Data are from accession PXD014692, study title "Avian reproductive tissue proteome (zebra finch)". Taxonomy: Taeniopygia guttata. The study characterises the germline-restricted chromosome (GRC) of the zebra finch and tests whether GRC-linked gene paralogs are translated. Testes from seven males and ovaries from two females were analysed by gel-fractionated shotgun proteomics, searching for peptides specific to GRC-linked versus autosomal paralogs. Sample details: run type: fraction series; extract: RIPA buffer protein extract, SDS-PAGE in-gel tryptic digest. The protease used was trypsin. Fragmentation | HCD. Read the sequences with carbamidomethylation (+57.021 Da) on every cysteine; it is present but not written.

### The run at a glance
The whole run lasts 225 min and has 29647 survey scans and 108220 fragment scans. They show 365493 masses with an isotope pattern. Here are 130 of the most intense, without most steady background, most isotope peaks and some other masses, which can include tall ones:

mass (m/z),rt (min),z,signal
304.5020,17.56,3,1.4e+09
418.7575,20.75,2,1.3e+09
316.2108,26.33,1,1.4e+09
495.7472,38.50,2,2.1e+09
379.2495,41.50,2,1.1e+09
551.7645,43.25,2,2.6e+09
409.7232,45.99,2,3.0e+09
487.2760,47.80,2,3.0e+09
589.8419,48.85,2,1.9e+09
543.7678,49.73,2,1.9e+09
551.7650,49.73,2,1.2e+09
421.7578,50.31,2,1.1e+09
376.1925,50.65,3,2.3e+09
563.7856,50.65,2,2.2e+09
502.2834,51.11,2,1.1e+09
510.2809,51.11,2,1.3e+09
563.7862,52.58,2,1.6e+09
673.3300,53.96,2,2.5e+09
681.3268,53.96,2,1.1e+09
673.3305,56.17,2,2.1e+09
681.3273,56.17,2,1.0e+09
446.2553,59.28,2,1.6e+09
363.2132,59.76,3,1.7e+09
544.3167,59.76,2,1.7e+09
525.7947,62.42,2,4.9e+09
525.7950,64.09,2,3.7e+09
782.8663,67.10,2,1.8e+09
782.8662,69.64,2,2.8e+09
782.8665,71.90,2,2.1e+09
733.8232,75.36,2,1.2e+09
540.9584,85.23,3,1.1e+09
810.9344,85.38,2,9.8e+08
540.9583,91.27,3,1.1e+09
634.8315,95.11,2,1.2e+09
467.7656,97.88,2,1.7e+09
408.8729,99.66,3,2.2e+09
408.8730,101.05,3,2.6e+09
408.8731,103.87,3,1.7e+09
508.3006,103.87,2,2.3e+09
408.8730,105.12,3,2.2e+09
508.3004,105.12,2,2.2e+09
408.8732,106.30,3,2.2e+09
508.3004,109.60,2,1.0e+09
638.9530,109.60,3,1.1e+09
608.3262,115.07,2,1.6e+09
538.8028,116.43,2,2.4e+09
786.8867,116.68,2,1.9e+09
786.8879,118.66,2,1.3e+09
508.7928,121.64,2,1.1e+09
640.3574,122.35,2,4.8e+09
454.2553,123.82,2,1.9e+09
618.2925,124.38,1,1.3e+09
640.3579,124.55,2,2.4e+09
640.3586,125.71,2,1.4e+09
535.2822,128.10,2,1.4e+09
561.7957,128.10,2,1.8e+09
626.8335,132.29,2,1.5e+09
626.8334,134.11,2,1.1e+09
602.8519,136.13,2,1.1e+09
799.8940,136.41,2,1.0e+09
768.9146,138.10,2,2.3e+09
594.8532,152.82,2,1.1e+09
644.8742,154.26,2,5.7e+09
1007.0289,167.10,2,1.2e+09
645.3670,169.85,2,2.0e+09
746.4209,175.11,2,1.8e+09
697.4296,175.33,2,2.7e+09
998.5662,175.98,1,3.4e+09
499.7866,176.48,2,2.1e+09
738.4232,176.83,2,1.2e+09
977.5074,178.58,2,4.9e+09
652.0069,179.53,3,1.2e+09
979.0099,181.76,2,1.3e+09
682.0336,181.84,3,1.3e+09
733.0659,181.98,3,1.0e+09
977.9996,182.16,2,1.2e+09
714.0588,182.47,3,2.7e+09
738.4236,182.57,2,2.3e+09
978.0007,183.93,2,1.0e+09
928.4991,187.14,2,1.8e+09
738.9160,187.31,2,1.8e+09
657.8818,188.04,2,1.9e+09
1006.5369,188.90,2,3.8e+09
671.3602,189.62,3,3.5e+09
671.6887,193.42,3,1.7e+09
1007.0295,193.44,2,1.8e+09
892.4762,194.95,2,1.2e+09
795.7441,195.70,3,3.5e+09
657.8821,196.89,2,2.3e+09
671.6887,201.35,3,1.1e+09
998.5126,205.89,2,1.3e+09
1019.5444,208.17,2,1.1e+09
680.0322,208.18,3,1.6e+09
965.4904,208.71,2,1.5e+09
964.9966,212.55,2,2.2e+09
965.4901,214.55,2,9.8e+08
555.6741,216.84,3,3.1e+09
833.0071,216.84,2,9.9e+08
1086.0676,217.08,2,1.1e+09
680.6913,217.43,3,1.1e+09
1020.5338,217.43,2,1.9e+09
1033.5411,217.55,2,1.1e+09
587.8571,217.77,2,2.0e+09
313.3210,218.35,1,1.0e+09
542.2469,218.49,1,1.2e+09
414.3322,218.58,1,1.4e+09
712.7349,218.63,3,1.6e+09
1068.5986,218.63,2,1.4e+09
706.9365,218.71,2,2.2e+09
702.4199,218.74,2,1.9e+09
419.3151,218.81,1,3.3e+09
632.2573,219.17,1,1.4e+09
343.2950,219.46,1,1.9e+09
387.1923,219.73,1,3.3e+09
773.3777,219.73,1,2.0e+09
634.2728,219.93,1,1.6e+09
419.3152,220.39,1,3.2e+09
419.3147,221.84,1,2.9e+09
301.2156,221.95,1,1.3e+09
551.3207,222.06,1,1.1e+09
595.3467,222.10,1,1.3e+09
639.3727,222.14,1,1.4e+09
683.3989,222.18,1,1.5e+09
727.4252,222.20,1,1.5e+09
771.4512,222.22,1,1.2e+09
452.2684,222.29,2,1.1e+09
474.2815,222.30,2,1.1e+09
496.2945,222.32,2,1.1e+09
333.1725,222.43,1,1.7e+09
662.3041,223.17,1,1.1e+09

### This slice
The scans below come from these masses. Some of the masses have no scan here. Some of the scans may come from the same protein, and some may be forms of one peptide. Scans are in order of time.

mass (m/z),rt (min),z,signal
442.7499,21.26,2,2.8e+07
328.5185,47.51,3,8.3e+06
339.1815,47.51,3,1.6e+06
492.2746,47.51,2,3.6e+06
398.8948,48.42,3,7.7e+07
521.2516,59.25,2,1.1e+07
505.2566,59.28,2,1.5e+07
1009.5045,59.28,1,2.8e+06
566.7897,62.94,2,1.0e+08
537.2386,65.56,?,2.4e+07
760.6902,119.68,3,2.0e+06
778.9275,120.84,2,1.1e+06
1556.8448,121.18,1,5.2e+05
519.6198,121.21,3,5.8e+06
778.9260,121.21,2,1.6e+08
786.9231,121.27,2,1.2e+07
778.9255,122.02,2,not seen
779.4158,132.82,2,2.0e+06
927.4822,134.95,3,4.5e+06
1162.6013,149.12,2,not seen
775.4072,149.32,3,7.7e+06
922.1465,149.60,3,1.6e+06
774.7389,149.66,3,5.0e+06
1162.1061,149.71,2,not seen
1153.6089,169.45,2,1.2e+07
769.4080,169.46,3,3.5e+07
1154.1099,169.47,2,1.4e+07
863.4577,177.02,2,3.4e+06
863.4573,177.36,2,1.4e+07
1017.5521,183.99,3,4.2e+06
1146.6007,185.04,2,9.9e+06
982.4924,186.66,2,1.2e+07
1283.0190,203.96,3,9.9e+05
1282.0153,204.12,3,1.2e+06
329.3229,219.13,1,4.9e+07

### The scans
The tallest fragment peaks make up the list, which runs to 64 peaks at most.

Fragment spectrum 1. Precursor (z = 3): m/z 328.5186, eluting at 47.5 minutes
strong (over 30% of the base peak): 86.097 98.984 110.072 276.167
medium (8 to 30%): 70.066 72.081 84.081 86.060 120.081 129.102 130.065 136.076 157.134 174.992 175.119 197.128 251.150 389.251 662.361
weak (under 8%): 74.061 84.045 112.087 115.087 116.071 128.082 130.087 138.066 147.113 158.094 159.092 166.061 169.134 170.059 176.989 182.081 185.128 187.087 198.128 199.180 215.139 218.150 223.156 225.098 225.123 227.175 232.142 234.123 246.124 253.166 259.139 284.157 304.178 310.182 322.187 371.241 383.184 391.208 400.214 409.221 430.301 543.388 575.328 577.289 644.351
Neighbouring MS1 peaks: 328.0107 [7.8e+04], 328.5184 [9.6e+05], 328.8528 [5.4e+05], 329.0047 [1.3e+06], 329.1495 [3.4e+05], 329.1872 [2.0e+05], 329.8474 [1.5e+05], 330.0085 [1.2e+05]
Top candidate: ALHSWLTR (99%)
From: Proteasome subunit beta (B5G4H3)
Fragment assignments:
74.061 → immonium T
86.097 → immonium L/I
110.072 → immonium H
112.087 → immonium R-17
157.134 → a2
158.094 → y1-17
159.092 → immonium W
175.119 → y1
185.128 → b2
197.128 → int(LT-18)
215.139 → int(LT)
223.156 → int(LH-28)
225.098 → int(HS)
251.150 → int(LH)
259.139 → y2-17
276.167 → y2
304.178 → b3-18
322.187 → b3
371.241 → y3-18
389.251 → y3
391.208 → b4-18
400.214 → y6(2+)
409.221 → b4
575.328 → y4
577.289 → b5-18
644.351 → y5-18
662.361 → y5

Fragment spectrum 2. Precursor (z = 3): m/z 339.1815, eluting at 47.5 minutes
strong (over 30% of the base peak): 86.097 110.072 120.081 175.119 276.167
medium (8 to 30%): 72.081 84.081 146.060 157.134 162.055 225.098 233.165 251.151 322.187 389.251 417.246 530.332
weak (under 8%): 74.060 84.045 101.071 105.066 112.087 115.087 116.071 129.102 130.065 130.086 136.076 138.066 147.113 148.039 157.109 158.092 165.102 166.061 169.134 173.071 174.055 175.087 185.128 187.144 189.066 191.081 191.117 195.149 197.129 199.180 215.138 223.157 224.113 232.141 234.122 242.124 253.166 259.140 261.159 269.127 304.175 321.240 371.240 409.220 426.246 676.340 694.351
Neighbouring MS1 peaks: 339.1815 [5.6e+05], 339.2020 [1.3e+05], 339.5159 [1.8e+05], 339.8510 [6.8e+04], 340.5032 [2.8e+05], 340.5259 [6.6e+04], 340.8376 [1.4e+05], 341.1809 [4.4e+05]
Against scan 1, this peptide measures about 31.99 Da heavier. The peaks in common include that scan's b2, b3, b4, y1, y2 and y3. Shifted by that mass: scan 1's y5 to 694.351.
Top candidate: ALHSW[+31.9898]LTR (90%)
From: Proteasome subunit beta (B5G4H3)
Fragment assignments:
74.060 → immonium T
86.097 → immonium L/I
110.072 → immonium H
112.087 → immonium R-17
157.109 → y1-18
157.134 → a2
158.092 → y1-17
175.119 → y1
185.128 → b2
187.144 → int(LT-28)
197.129 → int(LT-18)
215.138 → int(LT)
223.157 → int(LH-28)
225.098 → int(HS)
251.151 → int(LH)
259.140 → y2-17
276.167 → y2
304.175 → b3-18
322.187 → b3
371.240 → y3-18
389.251 → y3
409.220 → b4
676.340 → y5-18
694.351 → y5

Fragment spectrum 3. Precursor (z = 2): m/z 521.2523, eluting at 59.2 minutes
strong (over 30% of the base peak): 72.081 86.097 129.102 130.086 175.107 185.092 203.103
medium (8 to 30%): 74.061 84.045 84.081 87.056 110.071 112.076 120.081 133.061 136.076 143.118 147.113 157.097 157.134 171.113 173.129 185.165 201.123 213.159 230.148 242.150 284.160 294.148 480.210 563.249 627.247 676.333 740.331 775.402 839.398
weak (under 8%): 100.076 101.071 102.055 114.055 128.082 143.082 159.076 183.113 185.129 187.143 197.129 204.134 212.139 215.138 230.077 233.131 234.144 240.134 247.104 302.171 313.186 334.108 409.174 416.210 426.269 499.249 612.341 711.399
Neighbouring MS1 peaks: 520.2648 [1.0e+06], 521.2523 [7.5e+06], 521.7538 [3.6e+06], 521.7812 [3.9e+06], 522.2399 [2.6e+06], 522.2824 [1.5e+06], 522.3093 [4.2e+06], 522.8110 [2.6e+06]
Top candidate: TTVLM[+15.9949]ADM[+15.9949]K (99%)
From: 2-iminobutanoate/2-iminopropanoate deaminase (RIDA, A0A674GFP9)
Fragment assignments:
72.081 → immonium V
74.061 → a1
84.081 → immonium K-17
86.097 → immonium L/I
129.102 → y1-18
130.086 → y1-17
147.113 → y1
173.129 → int(TV-28)
175.107 → a2
183.113 → int(TV-18)
185.092 → b2-18
185.165 → int(VL-28)
201.123 → int(TV)
203.103 → b2
213.159 → int(VL)
230.148 → y2-64
284.160 → b3-18
294.148 → y2
302.171 → b3
334.108 → int(M[+15.9949]AD)
409.174 → y3
416.210 → y4-64
480.210 → y4
563.249 → y5-64
627.247 → y5
676.333 → y6-64
740.331 → y6
775.402 → y7-64
839.398 → y7

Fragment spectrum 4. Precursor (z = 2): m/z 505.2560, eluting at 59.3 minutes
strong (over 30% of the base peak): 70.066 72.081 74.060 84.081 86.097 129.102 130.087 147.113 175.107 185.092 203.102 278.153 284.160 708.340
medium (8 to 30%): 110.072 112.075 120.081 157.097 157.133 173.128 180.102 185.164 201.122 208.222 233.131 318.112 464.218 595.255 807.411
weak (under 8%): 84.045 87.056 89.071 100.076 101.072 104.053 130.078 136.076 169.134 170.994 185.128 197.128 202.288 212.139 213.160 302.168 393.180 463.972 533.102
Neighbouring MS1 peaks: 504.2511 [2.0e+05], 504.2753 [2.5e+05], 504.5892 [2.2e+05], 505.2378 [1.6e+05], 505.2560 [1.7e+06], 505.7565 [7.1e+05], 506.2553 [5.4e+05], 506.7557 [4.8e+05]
Against scan 3, this peptide measures about 31.99 Da lighter. Recurring here: that scan's b2, b3 and y1. Shifted by that mass: scan 3's y5 to 595.255, y6 to 708.340, y7 to 807.411.
Top candidate: TTVLMADMK (99%)
From: 2-iminobutanoate/2-iminopropanoate deaminase (RIDA, A0A674GFP9)
Fragment assignments:
72.081 → immonium V
74.060 → a1
84.081 → immonium K-17
86.097 → immonium L/I
104.053 → immonium M
129.102 → y1-18
130.087 → y1-17
147.113 → y1
173.128 → int(TV-28)
175.107 → a2
185.092 → b2-18
185.164 → int(VL-28)
201.122 → int(TV)
203.102 → b2
213.160 → int(VL)
278.153 → y2
284.160 → b3-18
302.168 → b3
318.112 → int(MAD)
393.180 → y3
464.218 → y4
595.255 → y5
708.340 → y6
807.411 → y7

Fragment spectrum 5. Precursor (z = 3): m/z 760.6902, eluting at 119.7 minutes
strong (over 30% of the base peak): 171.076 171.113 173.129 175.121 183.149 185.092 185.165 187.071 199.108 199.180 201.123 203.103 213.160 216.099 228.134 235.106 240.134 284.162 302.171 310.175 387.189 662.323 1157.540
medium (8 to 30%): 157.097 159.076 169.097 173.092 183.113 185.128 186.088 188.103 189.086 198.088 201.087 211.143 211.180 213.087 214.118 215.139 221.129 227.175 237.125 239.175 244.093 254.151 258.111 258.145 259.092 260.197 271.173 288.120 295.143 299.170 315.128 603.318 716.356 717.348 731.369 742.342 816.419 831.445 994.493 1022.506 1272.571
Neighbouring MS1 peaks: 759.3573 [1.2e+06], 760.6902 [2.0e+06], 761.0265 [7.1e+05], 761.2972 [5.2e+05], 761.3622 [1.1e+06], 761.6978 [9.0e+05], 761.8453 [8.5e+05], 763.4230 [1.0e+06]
Top candidate: TTVLM[+15.9949]ADMKDYNDINDIYK at M+1 (60%) or TTVLMADM[+15.9949]KDYNDINDIYK at M+1 (30%)
These differ only in where the modification sits.
From: 2-iminobutanoate/2-iminopropanoate deaminase (RIDA, A0A674GFP9)
Fragment assignments for the first candidate:
185.092 → b2-18
203.103 → b2
284.162 → b3-18
302.171 → b3
310.175 → y2
1157.540 → y9
1272.571 → y10

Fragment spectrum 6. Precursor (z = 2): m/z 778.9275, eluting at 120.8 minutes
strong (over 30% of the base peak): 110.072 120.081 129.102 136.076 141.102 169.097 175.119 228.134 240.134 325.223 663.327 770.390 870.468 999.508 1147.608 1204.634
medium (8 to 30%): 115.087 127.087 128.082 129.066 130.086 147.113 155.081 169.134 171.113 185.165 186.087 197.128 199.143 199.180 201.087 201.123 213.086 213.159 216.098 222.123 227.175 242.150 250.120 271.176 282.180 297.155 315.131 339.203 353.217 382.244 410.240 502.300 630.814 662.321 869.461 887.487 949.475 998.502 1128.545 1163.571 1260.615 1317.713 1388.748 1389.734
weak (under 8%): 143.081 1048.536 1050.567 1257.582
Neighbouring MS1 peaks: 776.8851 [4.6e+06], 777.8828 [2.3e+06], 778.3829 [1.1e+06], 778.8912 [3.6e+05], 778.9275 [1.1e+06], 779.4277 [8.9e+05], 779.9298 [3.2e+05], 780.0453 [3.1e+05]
Top candidate: APALGPYSQAVLVDR (99%)
From: 2-iminobutanoate/2-iminopropanoate deaminase (RIDA, A0A674GFP9)
Fragment assignments:
127.087 → int(GP-28)
136.076 → immonium Y
141.102 → a2
155.081 → int(GP)
169.097 → b2
171.113 → int(LG)
175.119 → y1
185.165 → int(VL-28)
213.159 → int(VL)
216.098 → int(SQ)
222.123 → b3-18
240.134 → b3
242.150 → int(ALG)
282.180 → int(PAL)
325.223 → a4
339.203 → int(PALG)
353.217 → b4
382.244 → a5
410.240 → b5
502.300 → y4
870.468 → y8-17
887.487 → y8
1050.567 → y9
1147.608 → y10
1204.634 → y11
1317.713 → y12
1388.748 → y13

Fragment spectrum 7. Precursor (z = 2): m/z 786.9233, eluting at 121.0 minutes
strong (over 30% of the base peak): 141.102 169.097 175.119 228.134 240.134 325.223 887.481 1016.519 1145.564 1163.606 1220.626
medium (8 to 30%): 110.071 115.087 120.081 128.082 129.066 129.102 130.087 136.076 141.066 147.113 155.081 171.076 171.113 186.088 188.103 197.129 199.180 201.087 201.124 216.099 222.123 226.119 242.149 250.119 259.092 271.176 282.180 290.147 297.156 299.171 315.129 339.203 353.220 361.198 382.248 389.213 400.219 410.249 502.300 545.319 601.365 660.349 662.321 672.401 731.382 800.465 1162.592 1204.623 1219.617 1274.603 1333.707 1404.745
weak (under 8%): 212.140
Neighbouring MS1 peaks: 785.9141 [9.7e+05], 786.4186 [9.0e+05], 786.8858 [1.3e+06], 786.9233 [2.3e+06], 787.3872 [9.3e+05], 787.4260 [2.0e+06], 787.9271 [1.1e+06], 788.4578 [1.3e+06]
Compared with scan 6, the neutral mass is about 15.99 Da heavier. Recurring here: scan 6's b2, b3, b4, y1, y4 and y8. Moved by the same mass: that scan's y10 to 1163.606, y11 to 1220.626, y12 to 1333.707, y13 to 1404.745.
Top candidate: APALGP[+15.9949]YSQAVLVDR (75%) or other (25%)
From: 2-iminobutanoate/2-iminopropanoate deaminase (RIDA, A0A674GFP9), if the peptide is right
Fragment assignments:
136.076 → immonium Y
141.102 → a2
169.097 → b2
171.076 → int(GP[+15.9949])
171.113 → int(LG)
175.119 → y1
188.103 → int(SQ-28)
212.140 → a3
216.099 → int(SQ)
222.123 → b3-18
240.134 → b3
242.149 → int(ALG)
282.180 → int(PAL)
290.147 → y2
299.171 → int(QAV)
325.223 → a4
339.203 → int(PALG)
353.220 → b4
389.213 → y3
502.300 → y4
601.365 → y5
672.401 → y6
800.465 → y7
887.481 → y8
1163.606 → y10
1220.626 → y11
1333.707 → y12
1404.745 → y13

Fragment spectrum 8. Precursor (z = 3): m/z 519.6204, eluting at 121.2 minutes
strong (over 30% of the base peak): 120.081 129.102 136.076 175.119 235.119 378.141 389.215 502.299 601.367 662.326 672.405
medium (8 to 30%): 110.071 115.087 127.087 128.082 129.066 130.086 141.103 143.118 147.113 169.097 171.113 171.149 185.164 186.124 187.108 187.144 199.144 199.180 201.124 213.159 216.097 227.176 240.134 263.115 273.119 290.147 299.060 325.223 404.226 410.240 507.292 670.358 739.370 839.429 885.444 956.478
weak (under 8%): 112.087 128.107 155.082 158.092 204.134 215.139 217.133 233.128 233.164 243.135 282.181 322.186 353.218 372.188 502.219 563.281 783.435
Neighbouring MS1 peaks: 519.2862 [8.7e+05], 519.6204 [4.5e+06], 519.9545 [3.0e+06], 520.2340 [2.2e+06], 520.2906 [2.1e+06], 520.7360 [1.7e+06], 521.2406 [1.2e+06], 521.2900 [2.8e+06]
Same neutral mass as scan 6, in a different charge state and at about the same time. Shared peaks include that scan's b2, b3, b4, b5, y1 and y4.
Top candidate: APALGPYSQAVLVDR (99%)
From: 2-iminobutanoate/2-iminopropanoate deaminase (RIDA, A0A674GFP9)
Fragment assignments:
112.087 → immonium R-17
127.087 → int(GP-28)
136.076 → immonium Y
141.103 → a2
143.118 → int(LG-28)
155.082 → int(GP)
158.092 → y1-17
169.097 → b2
171.113 → int(LG)
175.119 → y1
185.164 → int(VL-28)
213.159 → int(VL)
216.097 → int(SQ)
240.134 → b3
273.119 → y2-17
282.181 → int(PAL)
290.147 → y2
325.223 → a4
353.218 → b4
372.188 → y3-17
389.215 → y3
410.240 → b5
502.299 → y4
507.292 → b6
601.367 → y5
670.358 → b7
672.405 → y6
739.370 → b8-18
783.435 → y7-17
885.444 → b9
956.478 → b10

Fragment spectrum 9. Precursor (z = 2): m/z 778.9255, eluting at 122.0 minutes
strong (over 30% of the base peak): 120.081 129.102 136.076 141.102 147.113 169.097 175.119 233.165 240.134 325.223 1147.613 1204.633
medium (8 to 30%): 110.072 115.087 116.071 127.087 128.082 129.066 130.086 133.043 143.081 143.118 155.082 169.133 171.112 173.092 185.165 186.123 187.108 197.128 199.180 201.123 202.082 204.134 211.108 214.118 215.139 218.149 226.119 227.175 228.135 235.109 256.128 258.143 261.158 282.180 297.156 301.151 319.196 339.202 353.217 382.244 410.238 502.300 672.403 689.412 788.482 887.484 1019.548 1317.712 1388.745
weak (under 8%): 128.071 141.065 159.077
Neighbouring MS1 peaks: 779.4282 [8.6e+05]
Same neutral mass as scan 8, in a different charge state. The peaks in common include that scan's b2, b3, b4, b5, y1, y4 and y6.
Top candidate: APALGPYSQAVLVDR (99%)
From: 2-iminobutanoate/2-iminopropanoate deaminase (RIDA, A0A674GFP9)
Fragment assignments:
127.087 → int(GP-28)
136.076 → immonium Y
141.102 → a2
143.118 → int(LG-28)
155.082 → int(GP)
169.097 → b2
171.112 → int(LG)
175.119 → y1
240.134 → b3
282.180 → int(PAL)
325.223 → a4
339.202 → int(PALG)
353.217 → b4
382.244 → a5
410.238 → b5
502.300 → y4
672.403 → y6
887.484 → y8
1147.613 → y10
1204.633 → y11
1317.712 → y12
1388.745 → y13

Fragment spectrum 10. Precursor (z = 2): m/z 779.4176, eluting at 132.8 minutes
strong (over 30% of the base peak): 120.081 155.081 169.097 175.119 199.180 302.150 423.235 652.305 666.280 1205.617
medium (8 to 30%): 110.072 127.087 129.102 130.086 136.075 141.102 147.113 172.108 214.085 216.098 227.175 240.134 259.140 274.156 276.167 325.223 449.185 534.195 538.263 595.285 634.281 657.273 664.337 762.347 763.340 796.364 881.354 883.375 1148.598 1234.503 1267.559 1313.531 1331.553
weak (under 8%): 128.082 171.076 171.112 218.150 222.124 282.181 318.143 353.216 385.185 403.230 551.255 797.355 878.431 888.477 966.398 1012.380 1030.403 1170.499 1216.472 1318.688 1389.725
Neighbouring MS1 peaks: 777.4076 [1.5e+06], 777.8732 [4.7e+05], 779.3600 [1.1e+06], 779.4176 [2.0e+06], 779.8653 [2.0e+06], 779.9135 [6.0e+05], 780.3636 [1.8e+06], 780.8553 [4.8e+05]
Against scan 6, the neutral mass is about 0.98 Da heavier. Recurring here: that scan's b2, b3, b4 and y1. Moved by the same mass: that scan's y8 to 888.477, y10 to 1148.598, y11 to 1205.617, y12 to 1318.688, y13 to 1389.725.
Top candidate: APALGPYSQ[+0.9840]AVLVDR (75%) or other (25%)
From: 2-iminobutanoate/2-iminopropanoate deaminase (RIDA, A0A674GFP9), if the peptide is right
Fragment assignments:
136.075 → immonium Y
141.102 → a2
169.097 → b2
175.119 → y1
222.124 → b3-18
240.134 → b3
282.181 → int(PAL)
318.143 → int(GPY)
325.223 → a4
353.216 → b4
888.477 → y8
1148.598 → y10
1205.617 → y11
1318.688 → y12
1389.725 → y13

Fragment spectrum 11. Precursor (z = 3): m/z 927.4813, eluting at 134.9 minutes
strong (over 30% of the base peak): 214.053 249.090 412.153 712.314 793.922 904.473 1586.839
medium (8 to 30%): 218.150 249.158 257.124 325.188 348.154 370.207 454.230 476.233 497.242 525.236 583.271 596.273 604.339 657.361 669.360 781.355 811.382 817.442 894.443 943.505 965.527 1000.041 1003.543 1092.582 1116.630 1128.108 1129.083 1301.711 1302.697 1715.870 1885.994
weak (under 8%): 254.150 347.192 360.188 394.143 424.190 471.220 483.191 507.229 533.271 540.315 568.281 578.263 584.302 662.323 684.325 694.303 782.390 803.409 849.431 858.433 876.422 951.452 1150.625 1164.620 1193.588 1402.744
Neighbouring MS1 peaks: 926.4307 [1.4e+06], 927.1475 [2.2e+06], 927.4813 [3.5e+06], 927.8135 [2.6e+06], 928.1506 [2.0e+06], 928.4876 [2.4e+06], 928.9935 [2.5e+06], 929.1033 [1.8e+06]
Top candidate: TM[+15.9949]YIAGQIGLEPSTGQLVSGGVKEEAK at M+1 (99%)
From: 2-iminobutanoate/2-iminopropanoate deaminase (RIDA, A0A674GFP9)
Fragment assignments:
218.150 → y2
249.090 → b2
257.124 → int(AGQ)
347.192 → y3
348.154 → b3-64
370.207 → int(IAGQ)
394.143 → b3-18
412.153 → b3
424.190 → int(M[+15.9949]YI)
471.220 → int(PSTGQ)
476.233 → y4
497.242 → a4
507.229 → b4-18
525.236 → b4
568.281 → a5
578.263 → b5-18
584.302 → int(PSTGQL)
596.273 → b5
604.339 → y5
781.355 → b7
793.922 → y16(2+)
817.442 → y8
849.431 → y17-18(2+)
858.433 → y17(2+)
876.422 → b8-18
894.443 → b8
904.473 → y9
943.505 → y19(2+)
951.452 → b9
1000.041 → y20(2+)
1003.543 → y10
1092.582 → y22(2+)
1116.630 → y11
1128.108 → y23(2+)
1193.588 → b11
1301.711 → y13
1402.744 → y14
1586.839 → y16
1715.870 → y17
1885.994 → y19

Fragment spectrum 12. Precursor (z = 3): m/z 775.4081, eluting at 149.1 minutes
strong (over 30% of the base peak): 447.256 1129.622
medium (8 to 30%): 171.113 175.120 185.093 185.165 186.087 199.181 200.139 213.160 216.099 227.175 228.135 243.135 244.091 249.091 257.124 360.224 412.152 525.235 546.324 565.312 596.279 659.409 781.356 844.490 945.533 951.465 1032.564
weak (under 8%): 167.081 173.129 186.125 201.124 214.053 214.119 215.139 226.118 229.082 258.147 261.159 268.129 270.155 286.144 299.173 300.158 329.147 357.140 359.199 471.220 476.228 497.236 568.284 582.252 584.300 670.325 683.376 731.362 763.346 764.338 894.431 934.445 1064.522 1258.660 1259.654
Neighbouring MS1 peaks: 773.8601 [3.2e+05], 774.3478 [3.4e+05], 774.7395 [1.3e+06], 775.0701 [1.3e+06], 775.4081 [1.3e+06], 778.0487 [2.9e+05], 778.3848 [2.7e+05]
Top candidate: TM[+15.9949]YIAGQIGLEPSTGQLVSGGVK at M+2 (99%)
From: 2-iminobutanoate/2-iminopropanoate deaminase (RIDA, A0A674GFP9)
Fragment assignments:
171.113 → int(IG)
185.093 → b2-64
185.165 → int(LV-28)
186.087 → int(GQ)
213.160 → int(LV)
214.119 → int(GGV)
215.139 → int(LE-28)
243.135 → int(LE)
249.091 → b2
257.124 → int(AGQ)
299.173 → int(GQI)
300.158 → int(GLE)
360.224 → y4
412.152 → b3
447.256 → y5
471.220 → int(PSTGQ)
525.235 → b4
546.324 → y6
565.312 → y12(2+)
568.284 → a5
584.300 → int(PSTGQL)
596.279 → b5
659.409 → y7
763.346 → b7-18
764.338 → b7-17
781.356 → b7
844.490 → y9
894.431 → b8
934.445 → b9-17
945.533 → y10
951.465 → b9
1032.564 → y11
1129.622 → y12
1258.660 → y13
1259.654 → y13+i

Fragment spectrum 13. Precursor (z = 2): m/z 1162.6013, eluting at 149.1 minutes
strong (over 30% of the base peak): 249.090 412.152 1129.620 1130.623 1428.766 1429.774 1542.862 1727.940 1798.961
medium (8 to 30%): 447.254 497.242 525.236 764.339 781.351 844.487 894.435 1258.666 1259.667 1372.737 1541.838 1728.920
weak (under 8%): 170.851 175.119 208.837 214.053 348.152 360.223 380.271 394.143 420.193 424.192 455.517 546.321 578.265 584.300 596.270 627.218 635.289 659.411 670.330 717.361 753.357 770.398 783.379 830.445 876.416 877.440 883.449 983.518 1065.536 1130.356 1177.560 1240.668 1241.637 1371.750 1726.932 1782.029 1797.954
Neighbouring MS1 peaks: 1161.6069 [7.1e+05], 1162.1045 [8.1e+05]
Top candidate: TM[+15.9949]YIAGQIGLEPSTGQLVSGGVK at M+2 (99%)
From: 2-iminobutanoate/2-iminopropanoate deaminase (RIDA, A0A674GFP9)
Fragment assignments:
249.090 → b2
348.152 → b3-64
360.223 → y4
394.143 → b3-18
412.152 → b3
424.192 → int(M[+15.9949]YI)
447.254 → y5
497.242 → a4
525.236 → b4
546.321 → y6
578.265 → b5-18
584.300 → int(PSTGQL)
596.270 → b5
635.289 → b6-18
659.411 → y7
753.357 → a7
781.351 → b7
844.487 → y9
876.416 → b8-18
894.435 → b8
1129.620 → y12
1130.623 → y12+i
1240.668 → y13-18
1241.637 → y13-17
1258.666 → y13
1259.667 → y13+i
1371.750 → y14
1428.766 → y15
1429.774 → y15+i
1541.838 → y16
1726.932 → y18
1727.940 → y18+i
1797.954 → y19
1798.961 → y19+i

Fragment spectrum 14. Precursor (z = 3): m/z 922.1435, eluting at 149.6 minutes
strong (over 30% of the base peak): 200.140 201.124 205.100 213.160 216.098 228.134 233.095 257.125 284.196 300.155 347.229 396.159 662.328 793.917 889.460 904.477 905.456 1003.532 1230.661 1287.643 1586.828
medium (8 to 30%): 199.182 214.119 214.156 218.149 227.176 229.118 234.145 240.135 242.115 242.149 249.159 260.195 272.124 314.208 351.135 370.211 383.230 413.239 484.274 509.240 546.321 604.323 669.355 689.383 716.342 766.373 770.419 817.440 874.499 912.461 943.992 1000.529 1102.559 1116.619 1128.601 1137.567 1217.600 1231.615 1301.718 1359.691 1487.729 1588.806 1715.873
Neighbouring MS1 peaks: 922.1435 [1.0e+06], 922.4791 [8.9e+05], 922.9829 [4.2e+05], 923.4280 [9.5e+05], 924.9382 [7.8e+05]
Top candidate: TMYIAGQIGLEPSTGQLVSGGVKEEAK at M+1 (65%) or TMYIAGQ[+0.9840]IGLEPSTGQLVSGGVKEEAK (25%)
A deamidated peptide is hard to tell from a heavier isotope of the unmodified one.
From: 2-iminobutanoate/2-iminopropanoate deaminase (RIDA, A0A674GFP9)
Fragment assignments for the first candidate:
200.140 → y2-18
201.124 → y2-17
205.100 → a2
214.119 → int(GGV)
218.149 → y2
233.095 → b2
242.149 → int(IAG)
257.125 → int(AGQ)
284.196 → int(IGL)
300.155 → int(GLE)
396.159 → b3
413.239 → int(IGLE)
509.240 → b4
604.323 → y5
793.917 → y16(2+)
817.440 → y8
904.477 → y9
1003.532 → y10
1116.619 → y11
1301.718 → y13
1586.828 → y16
1715.873 → y17

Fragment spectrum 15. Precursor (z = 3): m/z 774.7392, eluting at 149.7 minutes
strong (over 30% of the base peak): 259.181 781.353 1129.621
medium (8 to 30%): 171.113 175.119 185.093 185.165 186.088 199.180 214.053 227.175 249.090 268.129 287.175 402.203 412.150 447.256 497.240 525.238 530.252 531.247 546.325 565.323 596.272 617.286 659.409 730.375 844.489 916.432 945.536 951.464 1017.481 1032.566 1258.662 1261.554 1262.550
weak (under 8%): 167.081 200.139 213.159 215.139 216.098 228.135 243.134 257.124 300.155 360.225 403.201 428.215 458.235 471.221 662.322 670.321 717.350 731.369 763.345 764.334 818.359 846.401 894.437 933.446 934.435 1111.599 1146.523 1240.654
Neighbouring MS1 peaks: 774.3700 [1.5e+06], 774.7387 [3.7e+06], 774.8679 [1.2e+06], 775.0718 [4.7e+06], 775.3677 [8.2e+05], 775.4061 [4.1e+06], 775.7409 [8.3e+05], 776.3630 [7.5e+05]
Top candidate: TM[+15.9949]YIAGQIGLEPSTGQLVSGGVK (99%)
From: 2-iminobutanoate/2-iminopropanoate deaminase (RIDA, A0A674GFP9)
Fragment assignments:
171.113 → int(IG)
185.093 → b2-64
185.165 → int(LV-28)
186.088 → int(GQ)
213.159 → int(LV)
215.139 → int(LE-28)
243.134 → int(LE)
249.090 → b2
257.124 → int(AGQ)
300.155 → int(GLE)
360.225 → y4
412.150 → b3
447.256 → y5
471.221 → int(PSTGQ)
497.240 → a4
525.238 → b4
546.325 → y6
596.272 → b5
659.409 → y7
763.345 → b7-18
764.334 → b7-17
781.353 → b7
844.489 → y9
894.437 → b8
933.446 → b9-18
934.435 → b9-17
945.536 → y10
951.464 → b9
1032.566 → y11
1129.621 → y12
1240.654 → y13-18
1258.662 → y13

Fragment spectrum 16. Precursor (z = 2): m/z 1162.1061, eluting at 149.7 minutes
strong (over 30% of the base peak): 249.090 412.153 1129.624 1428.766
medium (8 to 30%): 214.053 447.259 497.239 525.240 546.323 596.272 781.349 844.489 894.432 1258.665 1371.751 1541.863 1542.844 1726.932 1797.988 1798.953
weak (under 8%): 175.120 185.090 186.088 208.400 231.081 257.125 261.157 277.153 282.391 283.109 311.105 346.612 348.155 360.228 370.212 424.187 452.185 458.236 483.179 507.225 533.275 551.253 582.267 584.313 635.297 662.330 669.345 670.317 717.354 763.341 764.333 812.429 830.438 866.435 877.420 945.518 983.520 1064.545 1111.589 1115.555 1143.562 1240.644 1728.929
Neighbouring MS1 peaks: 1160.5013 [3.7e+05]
Top candidate: TM[+15.9949]YIAGQIGLEPSTGQLVSGGVK at M+1 (99%)
From: 2-iminobutanoate/2-iminopropanoate deaminase (RIDA, A0A674GFP9)
Fragment assignments:
185.090 → b2-64
186.088 → int(GQ)
231.081 → b2-18
249.090 → b2
257.125 → int(AGQ)
277.153 → int(YI)
283.109 → int(M[+15.9949]Y-28)
311.105 → int(M[+15.9949]Y)
348.155 → b3-64
360.228 → y4
370.212 → int(IAGQ)
412.153 → b3
424.187 → int(M[+15.9949]YI)
447.259 → y5
497.239 → a4
507.225 → b4-18
525.240 → b4
546.323 → y6
596.272 → b5
635.297 → b6-18
717.354 → b7-64
763.341 → b7-18
764.333 → b7-17
781.349 → b7
830.438 → b8-64
844.489 → y9
877.420 → b8-17
894.432 → b8
945.518 → y10
1064.545 → b10
1111.589 → y12-18
1129.624 → y12
1240.644 → y13-18
1258.665 → y13
1371.751 → y14
1428.766 → y15
1541.863 → y16
1726.932 → y18
1797.988 → y19

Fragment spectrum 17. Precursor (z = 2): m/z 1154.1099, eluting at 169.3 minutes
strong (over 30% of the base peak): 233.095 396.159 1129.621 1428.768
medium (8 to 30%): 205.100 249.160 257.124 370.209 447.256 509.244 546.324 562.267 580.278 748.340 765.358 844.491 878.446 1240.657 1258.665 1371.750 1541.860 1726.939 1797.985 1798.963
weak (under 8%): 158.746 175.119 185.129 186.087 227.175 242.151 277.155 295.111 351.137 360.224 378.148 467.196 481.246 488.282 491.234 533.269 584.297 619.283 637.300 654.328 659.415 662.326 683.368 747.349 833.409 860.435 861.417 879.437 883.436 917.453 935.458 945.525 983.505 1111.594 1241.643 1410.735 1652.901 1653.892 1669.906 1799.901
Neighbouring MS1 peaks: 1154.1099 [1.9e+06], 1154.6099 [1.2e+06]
Top candidate: TMYIAGQIGLEPSTGQLVSGGVK at M+1 (99%)
From: 2-iminobutanoate/2-iminopropanoate deaminase (RIDA, A0A674GFP9)
Fragment assignments:
185.129 → int(IA)
186.087 → int(GQ)
205.100 → a2
233.095 → b2
242.151 → int(QI)
249.160 → int(YI-28)
257.124 → int(AGQ)
277.155 → int(YI)
295.111 → int(MY)
360.224 → y4
370.209 → int(IAGQ)
378.148 → b3-18
396.159 → b3
447.256 → y5
481.246 → a4
491.234 → b4-18
509.244 → b4
546.324 → y6
562.267 → b5-18
580.278 → b5
619.283 → b6-18
637.300 → b6
659.415 → y7
747.349 → b7-18
748.340 → b7-17
765.358 → b7
844.491 → y9
860.435 → b8-18
861.417 → b8-17
878.446 → b8
917.453 → b9-18
935.458 → b9
945.525 → y10
1129.621 → y12
1240.657 → y13-18
1241.643 → y13-17
1258.665 → y13
1371.750 → y14
1428.768 → y15
1541.860 → y16
1652.901 → y17-17
1653.892 → y17-17+i
1669.906 → y17
1726.939 → y18
1797.985 → y19

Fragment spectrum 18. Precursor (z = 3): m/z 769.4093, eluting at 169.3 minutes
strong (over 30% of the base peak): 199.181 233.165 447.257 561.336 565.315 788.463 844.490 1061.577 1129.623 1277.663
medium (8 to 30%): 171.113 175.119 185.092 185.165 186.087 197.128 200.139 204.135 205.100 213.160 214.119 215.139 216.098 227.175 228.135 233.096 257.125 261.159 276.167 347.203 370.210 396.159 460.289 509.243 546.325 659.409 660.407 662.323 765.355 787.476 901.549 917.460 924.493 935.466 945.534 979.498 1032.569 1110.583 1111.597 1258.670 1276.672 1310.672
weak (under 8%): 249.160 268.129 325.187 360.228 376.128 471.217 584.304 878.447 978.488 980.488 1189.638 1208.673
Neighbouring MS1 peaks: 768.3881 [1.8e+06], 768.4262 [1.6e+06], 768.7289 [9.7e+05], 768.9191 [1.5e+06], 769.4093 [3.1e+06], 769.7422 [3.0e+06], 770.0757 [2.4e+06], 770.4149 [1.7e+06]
Compared with scan 15, the neutral mass is about 15.99 Da lighter. Recurring here: scan 15's y5, y6, y7, y9, y10, y11, y12 and y13. Moved by the same mass: scan 15's b2 to 233.096, b3 to 396.159, b4 to 509.243, b7 to 765.355, b8 to 878.447.
Top candidate: TMYIAGQIGLEPSTGQLVSGGVK (99%)
From: 2-iminobutanoate/2-iminopropanoate deaminase (RIDA, A0A674GFP9)
Fragment assignments:
205.100 → a2
214.119 → int(GGV)
233.096 → b2
257.125 → int(AGQ)
360.228 → y4
370.210 → int(IAGQ)
396.159 → b3
447.257 → y5
471.217 → int(PSTGQ)
509.243 → b4
546.325 → y6
565.315 → y12(2+)
584.304 → int(PSTGQL)
659.409 → y7
765.355 → b7
787.476 → y8
844.490 → y9
878.447 → b8
917.460 → b9-18
935.466 → b9
945.534 → y10
1032.569 → y11
1129.623 → y12
1258.670 → y13

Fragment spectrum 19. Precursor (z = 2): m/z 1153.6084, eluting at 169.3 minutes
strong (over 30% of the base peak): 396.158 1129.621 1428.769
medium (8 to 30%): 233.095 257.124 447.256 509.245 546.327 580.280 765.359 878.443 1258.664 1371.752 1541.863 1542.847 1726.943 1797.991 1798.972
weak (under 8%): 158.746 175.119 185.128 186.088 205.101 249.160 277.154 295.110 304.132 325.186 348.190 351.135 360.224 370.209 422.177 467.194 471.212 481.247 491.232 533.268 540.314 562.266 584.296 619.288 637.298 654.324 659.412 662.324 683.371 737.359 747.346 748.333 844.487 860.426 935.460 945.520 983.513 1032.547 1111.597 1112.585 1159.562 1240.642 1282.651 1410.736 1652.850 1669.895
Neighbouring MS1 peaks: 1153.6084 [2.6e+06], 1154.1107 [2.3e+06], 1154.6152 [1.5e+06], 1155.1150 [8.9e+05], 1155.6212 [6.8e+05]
Same neutral mass as scan 18, at another charge and at about the same time. Recurring here: scan 18's b9, y4, y5, y6, y7, y9, y12 and y13.
Top candidate: TMYIAGQIGLEPSTGQLVSGGVK (99%)
From: 2-iminobutanoate/2-iminopropanoate deaminase (RIDA, A0A674GFP9)
Fragment assignments:
185.128 → int(IA)
186.088 → int(GQ)
205.101 → a2
233.095 → b2
249.160 → int(YI-28)
257.124 → int(AGQ)
277.154 → int(YI)
295.110 → int(MY)
348.190 → int(YIA)
360.224 → y4
370.209 → int(IAGQ)
396.158 → b3
447.256 → y5
481.247 → a4
491.232 → b4-18
509.245 → b4
546.327 → y6
562.266 → b5-18
580.280 → b5
619.288 → b6-18
637.298 → b6
659.412 → y7
747.346 → b7-18
748.333 → b7-17
765.359 → b7
844.487 → y9
860.426 → b8-18
878.443 → b8
935.460 → b9
1111.597 → y12-18
1112.585 → y12-17
1129.621 → y12
1240.642 → y13-18
1258.664 → y13
1371.752 → y14
1410.736 → y15-18
1428.769 → y15
1541.863 → y16
1669.895 → y17
1726.943 → y18
1797.991 → y19

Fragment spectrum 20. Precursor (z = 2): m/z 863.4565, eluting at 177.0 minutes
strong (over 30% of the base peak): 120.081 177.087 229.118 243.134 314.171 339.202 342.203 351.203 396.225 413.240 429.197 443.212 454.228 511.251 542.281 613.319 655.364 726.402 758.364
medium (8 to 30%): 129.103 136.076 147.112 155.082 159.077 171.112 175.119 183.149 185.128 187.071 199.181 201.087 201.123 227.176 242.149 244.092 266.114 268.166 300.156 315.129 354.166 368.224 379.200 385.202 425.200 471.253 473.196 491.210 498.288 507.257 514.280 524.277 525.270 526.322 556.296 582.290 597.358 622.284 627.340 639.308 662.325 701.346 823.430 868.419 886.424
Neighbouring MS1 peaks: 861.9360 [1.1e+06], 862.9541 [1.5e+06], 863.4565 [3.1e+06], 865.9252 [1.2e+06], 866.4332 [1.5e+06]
Top candidate: VEIEAIAIQGPLQDASA at M+1 (99%)
From: 2-iminobutanoate/2-iminopropanoate deaminase (RIDA, A0A674GFP9)
Fragment assignments:
159.077 → y2-18
177.087 → y2
201.123 → a2
229.118 → b2
268.166 → int(GPL)
314.171 → int(IEA)
315.129 → int(QDA)
339.202 → int(PLQ)
342.203 → b3
396.225 → int(IQGP)
443.212 → int(EIEA)
454.228 → int(PLQD)
473.196 → y5-18
491.210 → y5
524.277 → b5-18
525.270 → int(PLQDA)
542.281 → b5
655.364 → b6
701.346 → y7
726.402 → b7
758.364 → y8
868.419 → y9-18
886.424 → y9

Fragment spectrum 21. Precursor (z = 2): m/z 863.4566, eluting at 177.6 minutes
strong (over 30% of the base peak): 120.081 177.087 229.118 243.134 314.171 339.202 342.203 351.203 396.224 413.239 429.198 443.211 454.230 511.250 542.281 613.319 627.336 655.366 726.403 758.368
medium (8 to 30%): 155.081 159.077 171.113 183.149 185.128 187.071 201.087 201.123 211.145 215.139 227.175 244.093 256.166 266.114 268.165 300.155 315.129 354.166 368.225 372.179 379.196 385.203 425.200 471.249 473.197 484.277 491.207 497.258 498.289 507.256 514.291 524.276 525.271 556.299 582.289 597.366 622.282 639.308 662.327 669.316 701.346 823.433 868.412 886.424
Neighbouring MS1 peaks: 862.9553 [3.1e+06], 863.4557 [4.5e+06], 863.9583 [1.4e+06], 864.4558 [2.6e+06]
Top candidate: VEIEAIAIQGPLQDASA at M+1 (99%)
From: 2-iminobutanoate/2-iminopropanoate deaminase (RIDA, A0A674GFP9)
Fragment assignments:
159.077 → y2-18
177.087 → y2
201.123 → a2
229.118 → b2
256.166 → int(AIA)
268.165 → int(GPL)
314.171 → int(IEA)
315.129 → int(QDA)
339.202 → int(PLQ)
342.203 → b3
354.166 → int(EIE-18)
372.179 → int(EIE)
396.224 → int(IQGP)
443.211 → int(EIEA)
454.230 → int(PLQD)
471.249 → b4
473.197 → y5-18
491.207 → y5
524.276 → b5-18
542.281 → b5
655.366 → b6
701.346 → y7
726.403 → b7
758.368 → y8
868.412 → y9-18
886.424 → y9

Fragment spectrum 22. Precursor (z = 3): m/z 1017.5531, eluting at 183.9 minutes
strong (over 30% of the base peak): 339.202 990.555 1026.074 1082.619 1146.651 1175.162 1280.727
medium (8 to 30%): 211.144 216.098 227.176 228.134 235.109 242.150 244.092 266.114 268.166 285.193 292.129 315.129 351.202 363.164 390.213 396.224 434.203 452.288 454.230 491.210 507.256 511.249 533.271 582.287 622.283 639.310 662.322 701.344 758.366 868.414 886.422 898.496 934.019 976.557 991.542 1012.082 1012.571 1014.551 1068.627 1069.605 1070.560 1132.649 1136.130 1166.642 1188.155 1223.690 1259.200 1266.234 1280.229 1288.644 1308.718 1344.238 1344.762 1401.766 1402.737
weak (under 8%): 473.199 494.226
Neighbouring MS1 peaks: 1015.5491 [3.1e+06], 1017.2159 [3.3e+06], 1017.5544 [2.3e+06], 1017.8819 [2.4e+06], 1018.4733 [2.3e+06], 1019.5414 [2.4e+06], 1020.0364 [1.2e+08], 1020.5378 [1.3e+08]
Top candidate: AAYQVAALPRGARVEIEAIAIQGPLQDASA at M+1 (90%)
From: 2-iminobutanoate/2-iminopropanoate deaminase (RIDA, A0A674GFP9)
Fragment assignments:
211.144 → int(LP)
216.098 → int(QD-28)
228.134 → int(QV)
235.109 → int(AY)
242.150 → int(IQ)
244.092 → int(QD)
268.166 → int(GPL)
292.129 → int(YQ)
315.129 → int(QDA)
339.202 → int(PLQ)
363.164 → int(AYQ)
396.224 → int(IQGP)
434.203 → b4
454.230 → int(PLQD)
473.199 → y5-18
491.210 → y5
533.271 → b5
701.344 → y7
758.366 → y8
868.414 → y9-18
886.422 → y9
898.496 → b17(2+)
934.019 → b18(2+)
990.555 → b19(2+)
1026.074 → b20(2+)
1070.560 → y11
1082.619 → b21(2+)
1146.651 → b22(2+)
1166.642 → b23-17(2+)
1175.162 → b23(2+)
1188.155 → y23(2+)
1223.690 → b24(2+)
1259.200 → y25(2+)
1280.229 → b25(2+)
1280.727 → b25(2+)+i
1308.718 → y26(2+)
1344.238 → b26(2+)
1401.766 → b27(2+)

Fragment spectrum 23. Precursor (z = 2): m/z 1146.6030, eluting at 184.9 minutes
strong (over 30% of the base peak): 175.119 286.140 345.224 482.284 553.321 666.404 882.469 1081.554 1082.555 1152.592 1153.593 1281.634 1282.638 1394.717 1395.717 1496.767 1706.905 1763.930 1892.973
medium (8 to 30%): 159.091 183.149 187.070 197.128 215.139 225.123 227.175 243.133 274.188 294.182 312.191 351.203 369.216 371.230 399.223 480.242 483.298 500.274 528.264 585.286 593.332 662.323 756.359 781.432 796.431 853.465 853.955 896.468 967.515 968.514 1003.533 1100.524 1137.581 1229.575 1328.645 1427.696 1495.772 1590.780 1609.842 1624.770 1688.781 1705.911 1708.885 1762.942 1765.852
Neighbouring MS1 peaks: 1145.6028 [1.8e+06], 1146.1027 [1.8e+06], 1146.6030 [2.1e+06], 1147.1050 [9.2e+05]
Top candidate: GVELEGPLTLEANWDIAHAVR at M+2 (95%)
From: Proteasome subunit beta (B5G4H3)
Fragment assignments:
159.091 → immonium W
175.119 → y1
187.070 → int(EG)
197.128 → int(LT-18)
215.139 → int(LT)
225.123 → int(EL-18)
243.133 → int(EL)
274.188 → y2
286.140 → b3
294.182 → int(PLT-18)
312.191 → int(PLT)
345.224 → y3
369.216 → int(GPLT)
371.230 → a4
399.223 → b4
482.284 → y4
500.274 → a5
528.264 → b5
553.321 → y5
585.286 → b6
666.404 → y6
781.432 → y7
853.465 → y15(2+)
896.468 → b9
967.515 → y8
968.514 → y8+i
1081.554 → y9
1082.555 → y9+i
1152.592 → y10
1153.593 → y10+i
1281.634 → y11
1282.638 → y11+i
1394.717 → y12
1395.717 → y12+i
1495.772 → y13
1496.767 → y13+i
1624.770 → b15
1705.911 → y15
1706.905 → y15+i
1762.942 → y16

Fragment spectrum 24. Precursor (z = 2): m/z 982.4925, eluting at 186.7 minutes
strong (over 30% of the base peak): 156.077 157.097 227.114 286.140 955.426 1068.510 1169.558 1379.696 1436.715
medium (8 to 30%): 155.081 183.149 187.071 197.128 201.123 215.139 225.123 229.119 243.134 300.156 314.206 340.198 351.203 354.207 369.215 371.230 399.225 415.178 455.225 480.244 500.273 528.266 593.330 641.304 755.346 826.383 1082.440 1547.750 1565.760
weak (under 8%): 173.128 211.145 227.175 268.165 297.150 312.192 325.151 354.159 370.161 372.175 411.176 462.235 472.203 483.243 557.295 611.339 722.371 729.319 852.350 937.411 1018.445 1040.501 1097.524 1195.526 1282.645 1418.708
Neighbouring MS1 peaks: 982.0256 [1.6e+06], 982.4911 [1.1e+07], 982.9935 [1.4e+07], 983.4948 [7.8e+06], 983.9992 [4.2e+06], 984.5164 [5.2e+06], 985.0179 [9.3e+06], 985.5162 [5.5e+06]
Top candidate: GVELEGPLTLEANWDIAH (99%)
From: Proteasome subunit beta (B5G4H3)
Fragment assignments:
155.081 → int(GP)
156.077 → y1
157.097 → b2
183.149 → int(PL-28)
187.071 → int(EG)
197.128 → int(LT-18)
201.123 → int(VE-28)
211.145 → int(PL)
215.139 → int(LT)
225.123 → int(EL-18)
227.114 → y2
229.119 → int(VE)
243.134 → int(EL)
268.165 → int(GPL)
286.140 → b3
300.156 → int(LEG)
312.192 → int(PLT)
340.198 → y3
369.215 → int(GPLT)
371.230 → a4
372.175 → int(ELE)
399.225 → b4
455.225 → y4
500.273 → a5
528.266 → b5
641.304 → y5
755.346 → y6
826.383 → y7
937.411 → y8-18
955.426 → y8
1068.510 → y9
1169.558 → y10
1282.645 → y11
1379.696 → y12
1418.708 → y13-18
1436.715 → y13
1547.750 → y14-18
1565.760 → y14

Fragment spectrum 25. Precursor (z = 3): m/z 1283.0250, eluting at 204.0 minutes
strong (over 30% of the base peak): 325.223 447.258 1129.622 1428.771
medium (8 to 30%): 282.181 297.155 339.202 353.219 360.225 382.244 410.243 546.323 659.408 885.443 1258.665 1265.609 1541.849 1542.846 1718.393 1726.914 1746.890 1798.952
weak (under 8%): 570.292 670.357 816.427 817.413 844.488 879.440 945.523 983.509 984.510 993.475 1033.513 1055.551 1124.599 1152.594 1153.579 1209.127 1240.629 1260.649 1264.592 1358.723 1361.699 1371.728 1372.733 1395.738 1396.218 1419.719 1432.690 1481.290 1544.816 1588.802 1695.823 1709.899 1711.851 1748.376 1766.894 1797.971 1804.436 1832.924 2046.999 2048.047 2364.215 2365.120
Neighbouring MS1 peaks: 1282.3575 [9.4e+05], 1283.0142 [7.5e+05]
Top candidate: APALGPYSQAVLVDRTMYIAGQ[+0.9840]IGLEPSTGQLVSGGVK at M+2 (85%) or other (15%)
From: 2-iminobutanoate/2-iminopropanoate deaminase (RIDA, A0A674GFP9)
Fragment assignments:
282.181 → int(PAL)
325.223 → a4
339.202 → int(PALG)
353.219 → b4
360.225 → y4
382.244 → a5
410.243 → b5
447.258 → y5
546.323 → y6
659.408 → y7
670.357 → b7
844.488 → y9
885.443 → b9
945.523 → y10
1055.551 → b11
1129.622 → y12
1152.594 → b22(2+)
1209.127 → b23(2+)
1258.665 → y13
1395.738 → y27(2+)
1428.771 → y15
1541.849 → y16
1542.846 → y16+i
1544.816 → y30(2+)
1709.899 → y18-18
1718.393 → y33(2+)
1746.890 → y34(2+)
1798.952 → y19

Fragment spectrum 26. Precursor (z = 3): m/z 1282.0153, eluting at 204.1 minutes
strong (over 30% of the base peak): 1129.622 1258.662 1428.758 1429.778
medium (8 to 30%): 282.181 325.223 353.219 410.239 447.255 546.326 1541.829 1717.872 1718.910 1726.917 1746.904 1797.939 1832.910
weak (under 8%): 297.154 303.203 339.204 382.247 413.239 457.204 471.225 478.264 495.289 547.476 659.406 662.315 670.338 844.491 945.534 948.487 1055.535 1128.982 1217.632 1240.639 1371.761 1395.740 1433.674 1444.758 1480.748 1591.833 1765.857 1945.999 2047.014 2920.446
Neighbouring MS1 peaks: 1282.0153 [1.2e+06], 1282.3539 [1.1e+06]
Compared with scan 18, the neutral mass is about 1537.82 Da heavier. Recurring here: scan 18's y5, y6, y7, y9, y10, y12 and y13.
Top candidate: APALGPYSQAVLVDRTMYIAGQIGLEPSTGQLVSGGVK (90%)
From: 2-iminobutanoate/2-iminopropanoate deaminase (RIDA, A0A674GFP9)
Fragment assignments:
282.181 → int(PAL)
303.203 → y3
325.223 → a4
339.204 → int(PALG)
353.219 → b4
410.239 → b5
413.239 → int(IGLE)
447.255 → y5
546.326 → y6
659.406 → y7
844.491 → y9
945.534 → y10
1055.535 → b11
1129.622 → y12
1240.639 → y13-18
1258.662 → y13
1371.761 → y14
1428.758 → y15
1444.758 → y28(2+)
1541.829 → y16
1717.872 → y33(2+)
1726.917 → y18
1797.939 → y19

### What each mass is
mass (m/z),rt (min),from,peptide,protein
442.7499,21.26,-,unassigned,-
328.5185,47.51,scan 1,ALHSWLTR,Proteasome subunit beta (B5G4H3)
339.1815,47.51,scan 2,ALHSW[+31.9898]LTR,Proteasome subunit beta (B5G4H3)
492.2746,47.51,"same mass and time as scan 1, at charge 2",ALHSWLTR,Proteasome subunit beta (B5G4H3)
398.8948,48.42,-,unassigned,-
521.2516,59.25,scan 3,TTVLM[+15.9949]ADM[+15.9949]K,RIDA
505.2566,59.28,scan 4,TTVLMADMK,RIDA
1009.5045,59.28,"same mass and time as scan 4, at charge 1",TTVLMADMK,RIDA
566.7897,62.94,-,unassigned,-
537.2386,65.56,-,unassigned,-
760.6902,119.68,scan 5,TTVLM[+15.9949]ADMKDYNDINDIYK at M+1 (site uncertain),RIDA
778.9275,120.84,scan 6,APALGPYSQAVLVDR,RIDA
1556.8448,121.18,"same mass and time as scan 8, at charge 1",APALGPYSQAVLVDR,RIDA
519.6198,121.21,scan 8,APALGPYSQAVLVDR,RIDA
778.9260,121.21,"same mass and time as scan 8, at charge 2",APALGPYSQAVLVDR,RIDA
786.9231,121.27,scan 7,APALGP[+15.9949]YSQAVLVDR (uncertain),"RIDA, if the peptide is right"
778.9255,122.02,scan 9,APALGPYSQAVLVDR,RIDA
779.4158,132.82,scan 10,APALGPYSQ[+0.9840]AVLVDR (uncertain),"RIDA, if the peptide is right"
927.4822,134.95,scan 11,TM[+15.9949]YIAGQIGLEPSTGQLVSGGVKEEAK at M+1,RIDA
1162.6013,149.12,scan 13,TM[+15.9949]YIAGQIGLEPSTGQLVSGGVK at M+2,RIDA
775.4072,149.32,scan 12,TM[+15.9949]YIAGQIGLEPSTGQLVSGGVK at M+2,RIDA
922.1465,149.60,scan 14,TMYIAGQIGLEPSTGQLVSGGVKEEAK at M+1 (uncertain),RIDA
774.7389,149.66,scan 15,TM[+15.9949]YIAGQIGLEPSTGQLVSGGVK,RIDA
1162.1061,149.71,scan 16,TM[+15.9949]YIAGQIGLEPSTGQLVSGGVK at M+1,RIDA
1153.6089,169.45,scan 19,TMYIAGQIGLEPSTGQLVSGGVK,RIDA
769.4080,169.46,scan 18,TMYIAGQIGLEPSTGQLVSGGVK,RIDA
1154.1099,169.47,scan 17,TMYIAGQIGLEPSTGQLVSGGVK at M+1,RIDA
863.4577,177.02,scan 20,VEIEAIAIQGPLQDASA at M+1,RIDA
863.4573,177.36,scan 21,VEIEAIAIQGPLQDASA at M+1,RIDA
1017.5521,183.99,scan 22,AAYQVAALPRGARVEIEAIAIQGPLQDASA at M+1,RIDA
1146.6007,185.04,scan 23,GVELEGPLTLEANWDIAHAVR at M+2,Proteasome subunit beta (B5G4H3)
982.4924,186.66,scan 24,GVELEGPLTLEANWDIAH,Proteasome subunit beta (B5G4H3)
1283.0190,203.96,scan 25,APALGPYSQAVLVDRTMYIAGQ[+0.9840]IGLEPSTGQLVSGGVK at M+2,RIDA
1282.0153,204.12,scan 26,APALGPYSQAVLVDRTMYIAGQIGLEPSTGQLVSGGVK,RIDA
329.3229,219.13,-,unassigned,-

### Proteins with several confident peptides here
- Scans 1, 2, 23 and 24: 3 peptides of Proteasome subunit beta (B5G4H3). These scans cover residues 137-144 and 248-268 of its 271 residues.
- Scans 3, 4, 5, 6, 8, 9, 11, 12, 13, 14, 15, 16, 17, 18, 19, 20, 21, 22, 25 and 26: 8 peptides of 2-iminobutanoate/2-iminopropanoate deaminase (RIDA, A0A674GFP9). These scans cover residues 65-106, 129-147 and 158-187 of its 187 residues. Scans 7 and 10 may belong here too.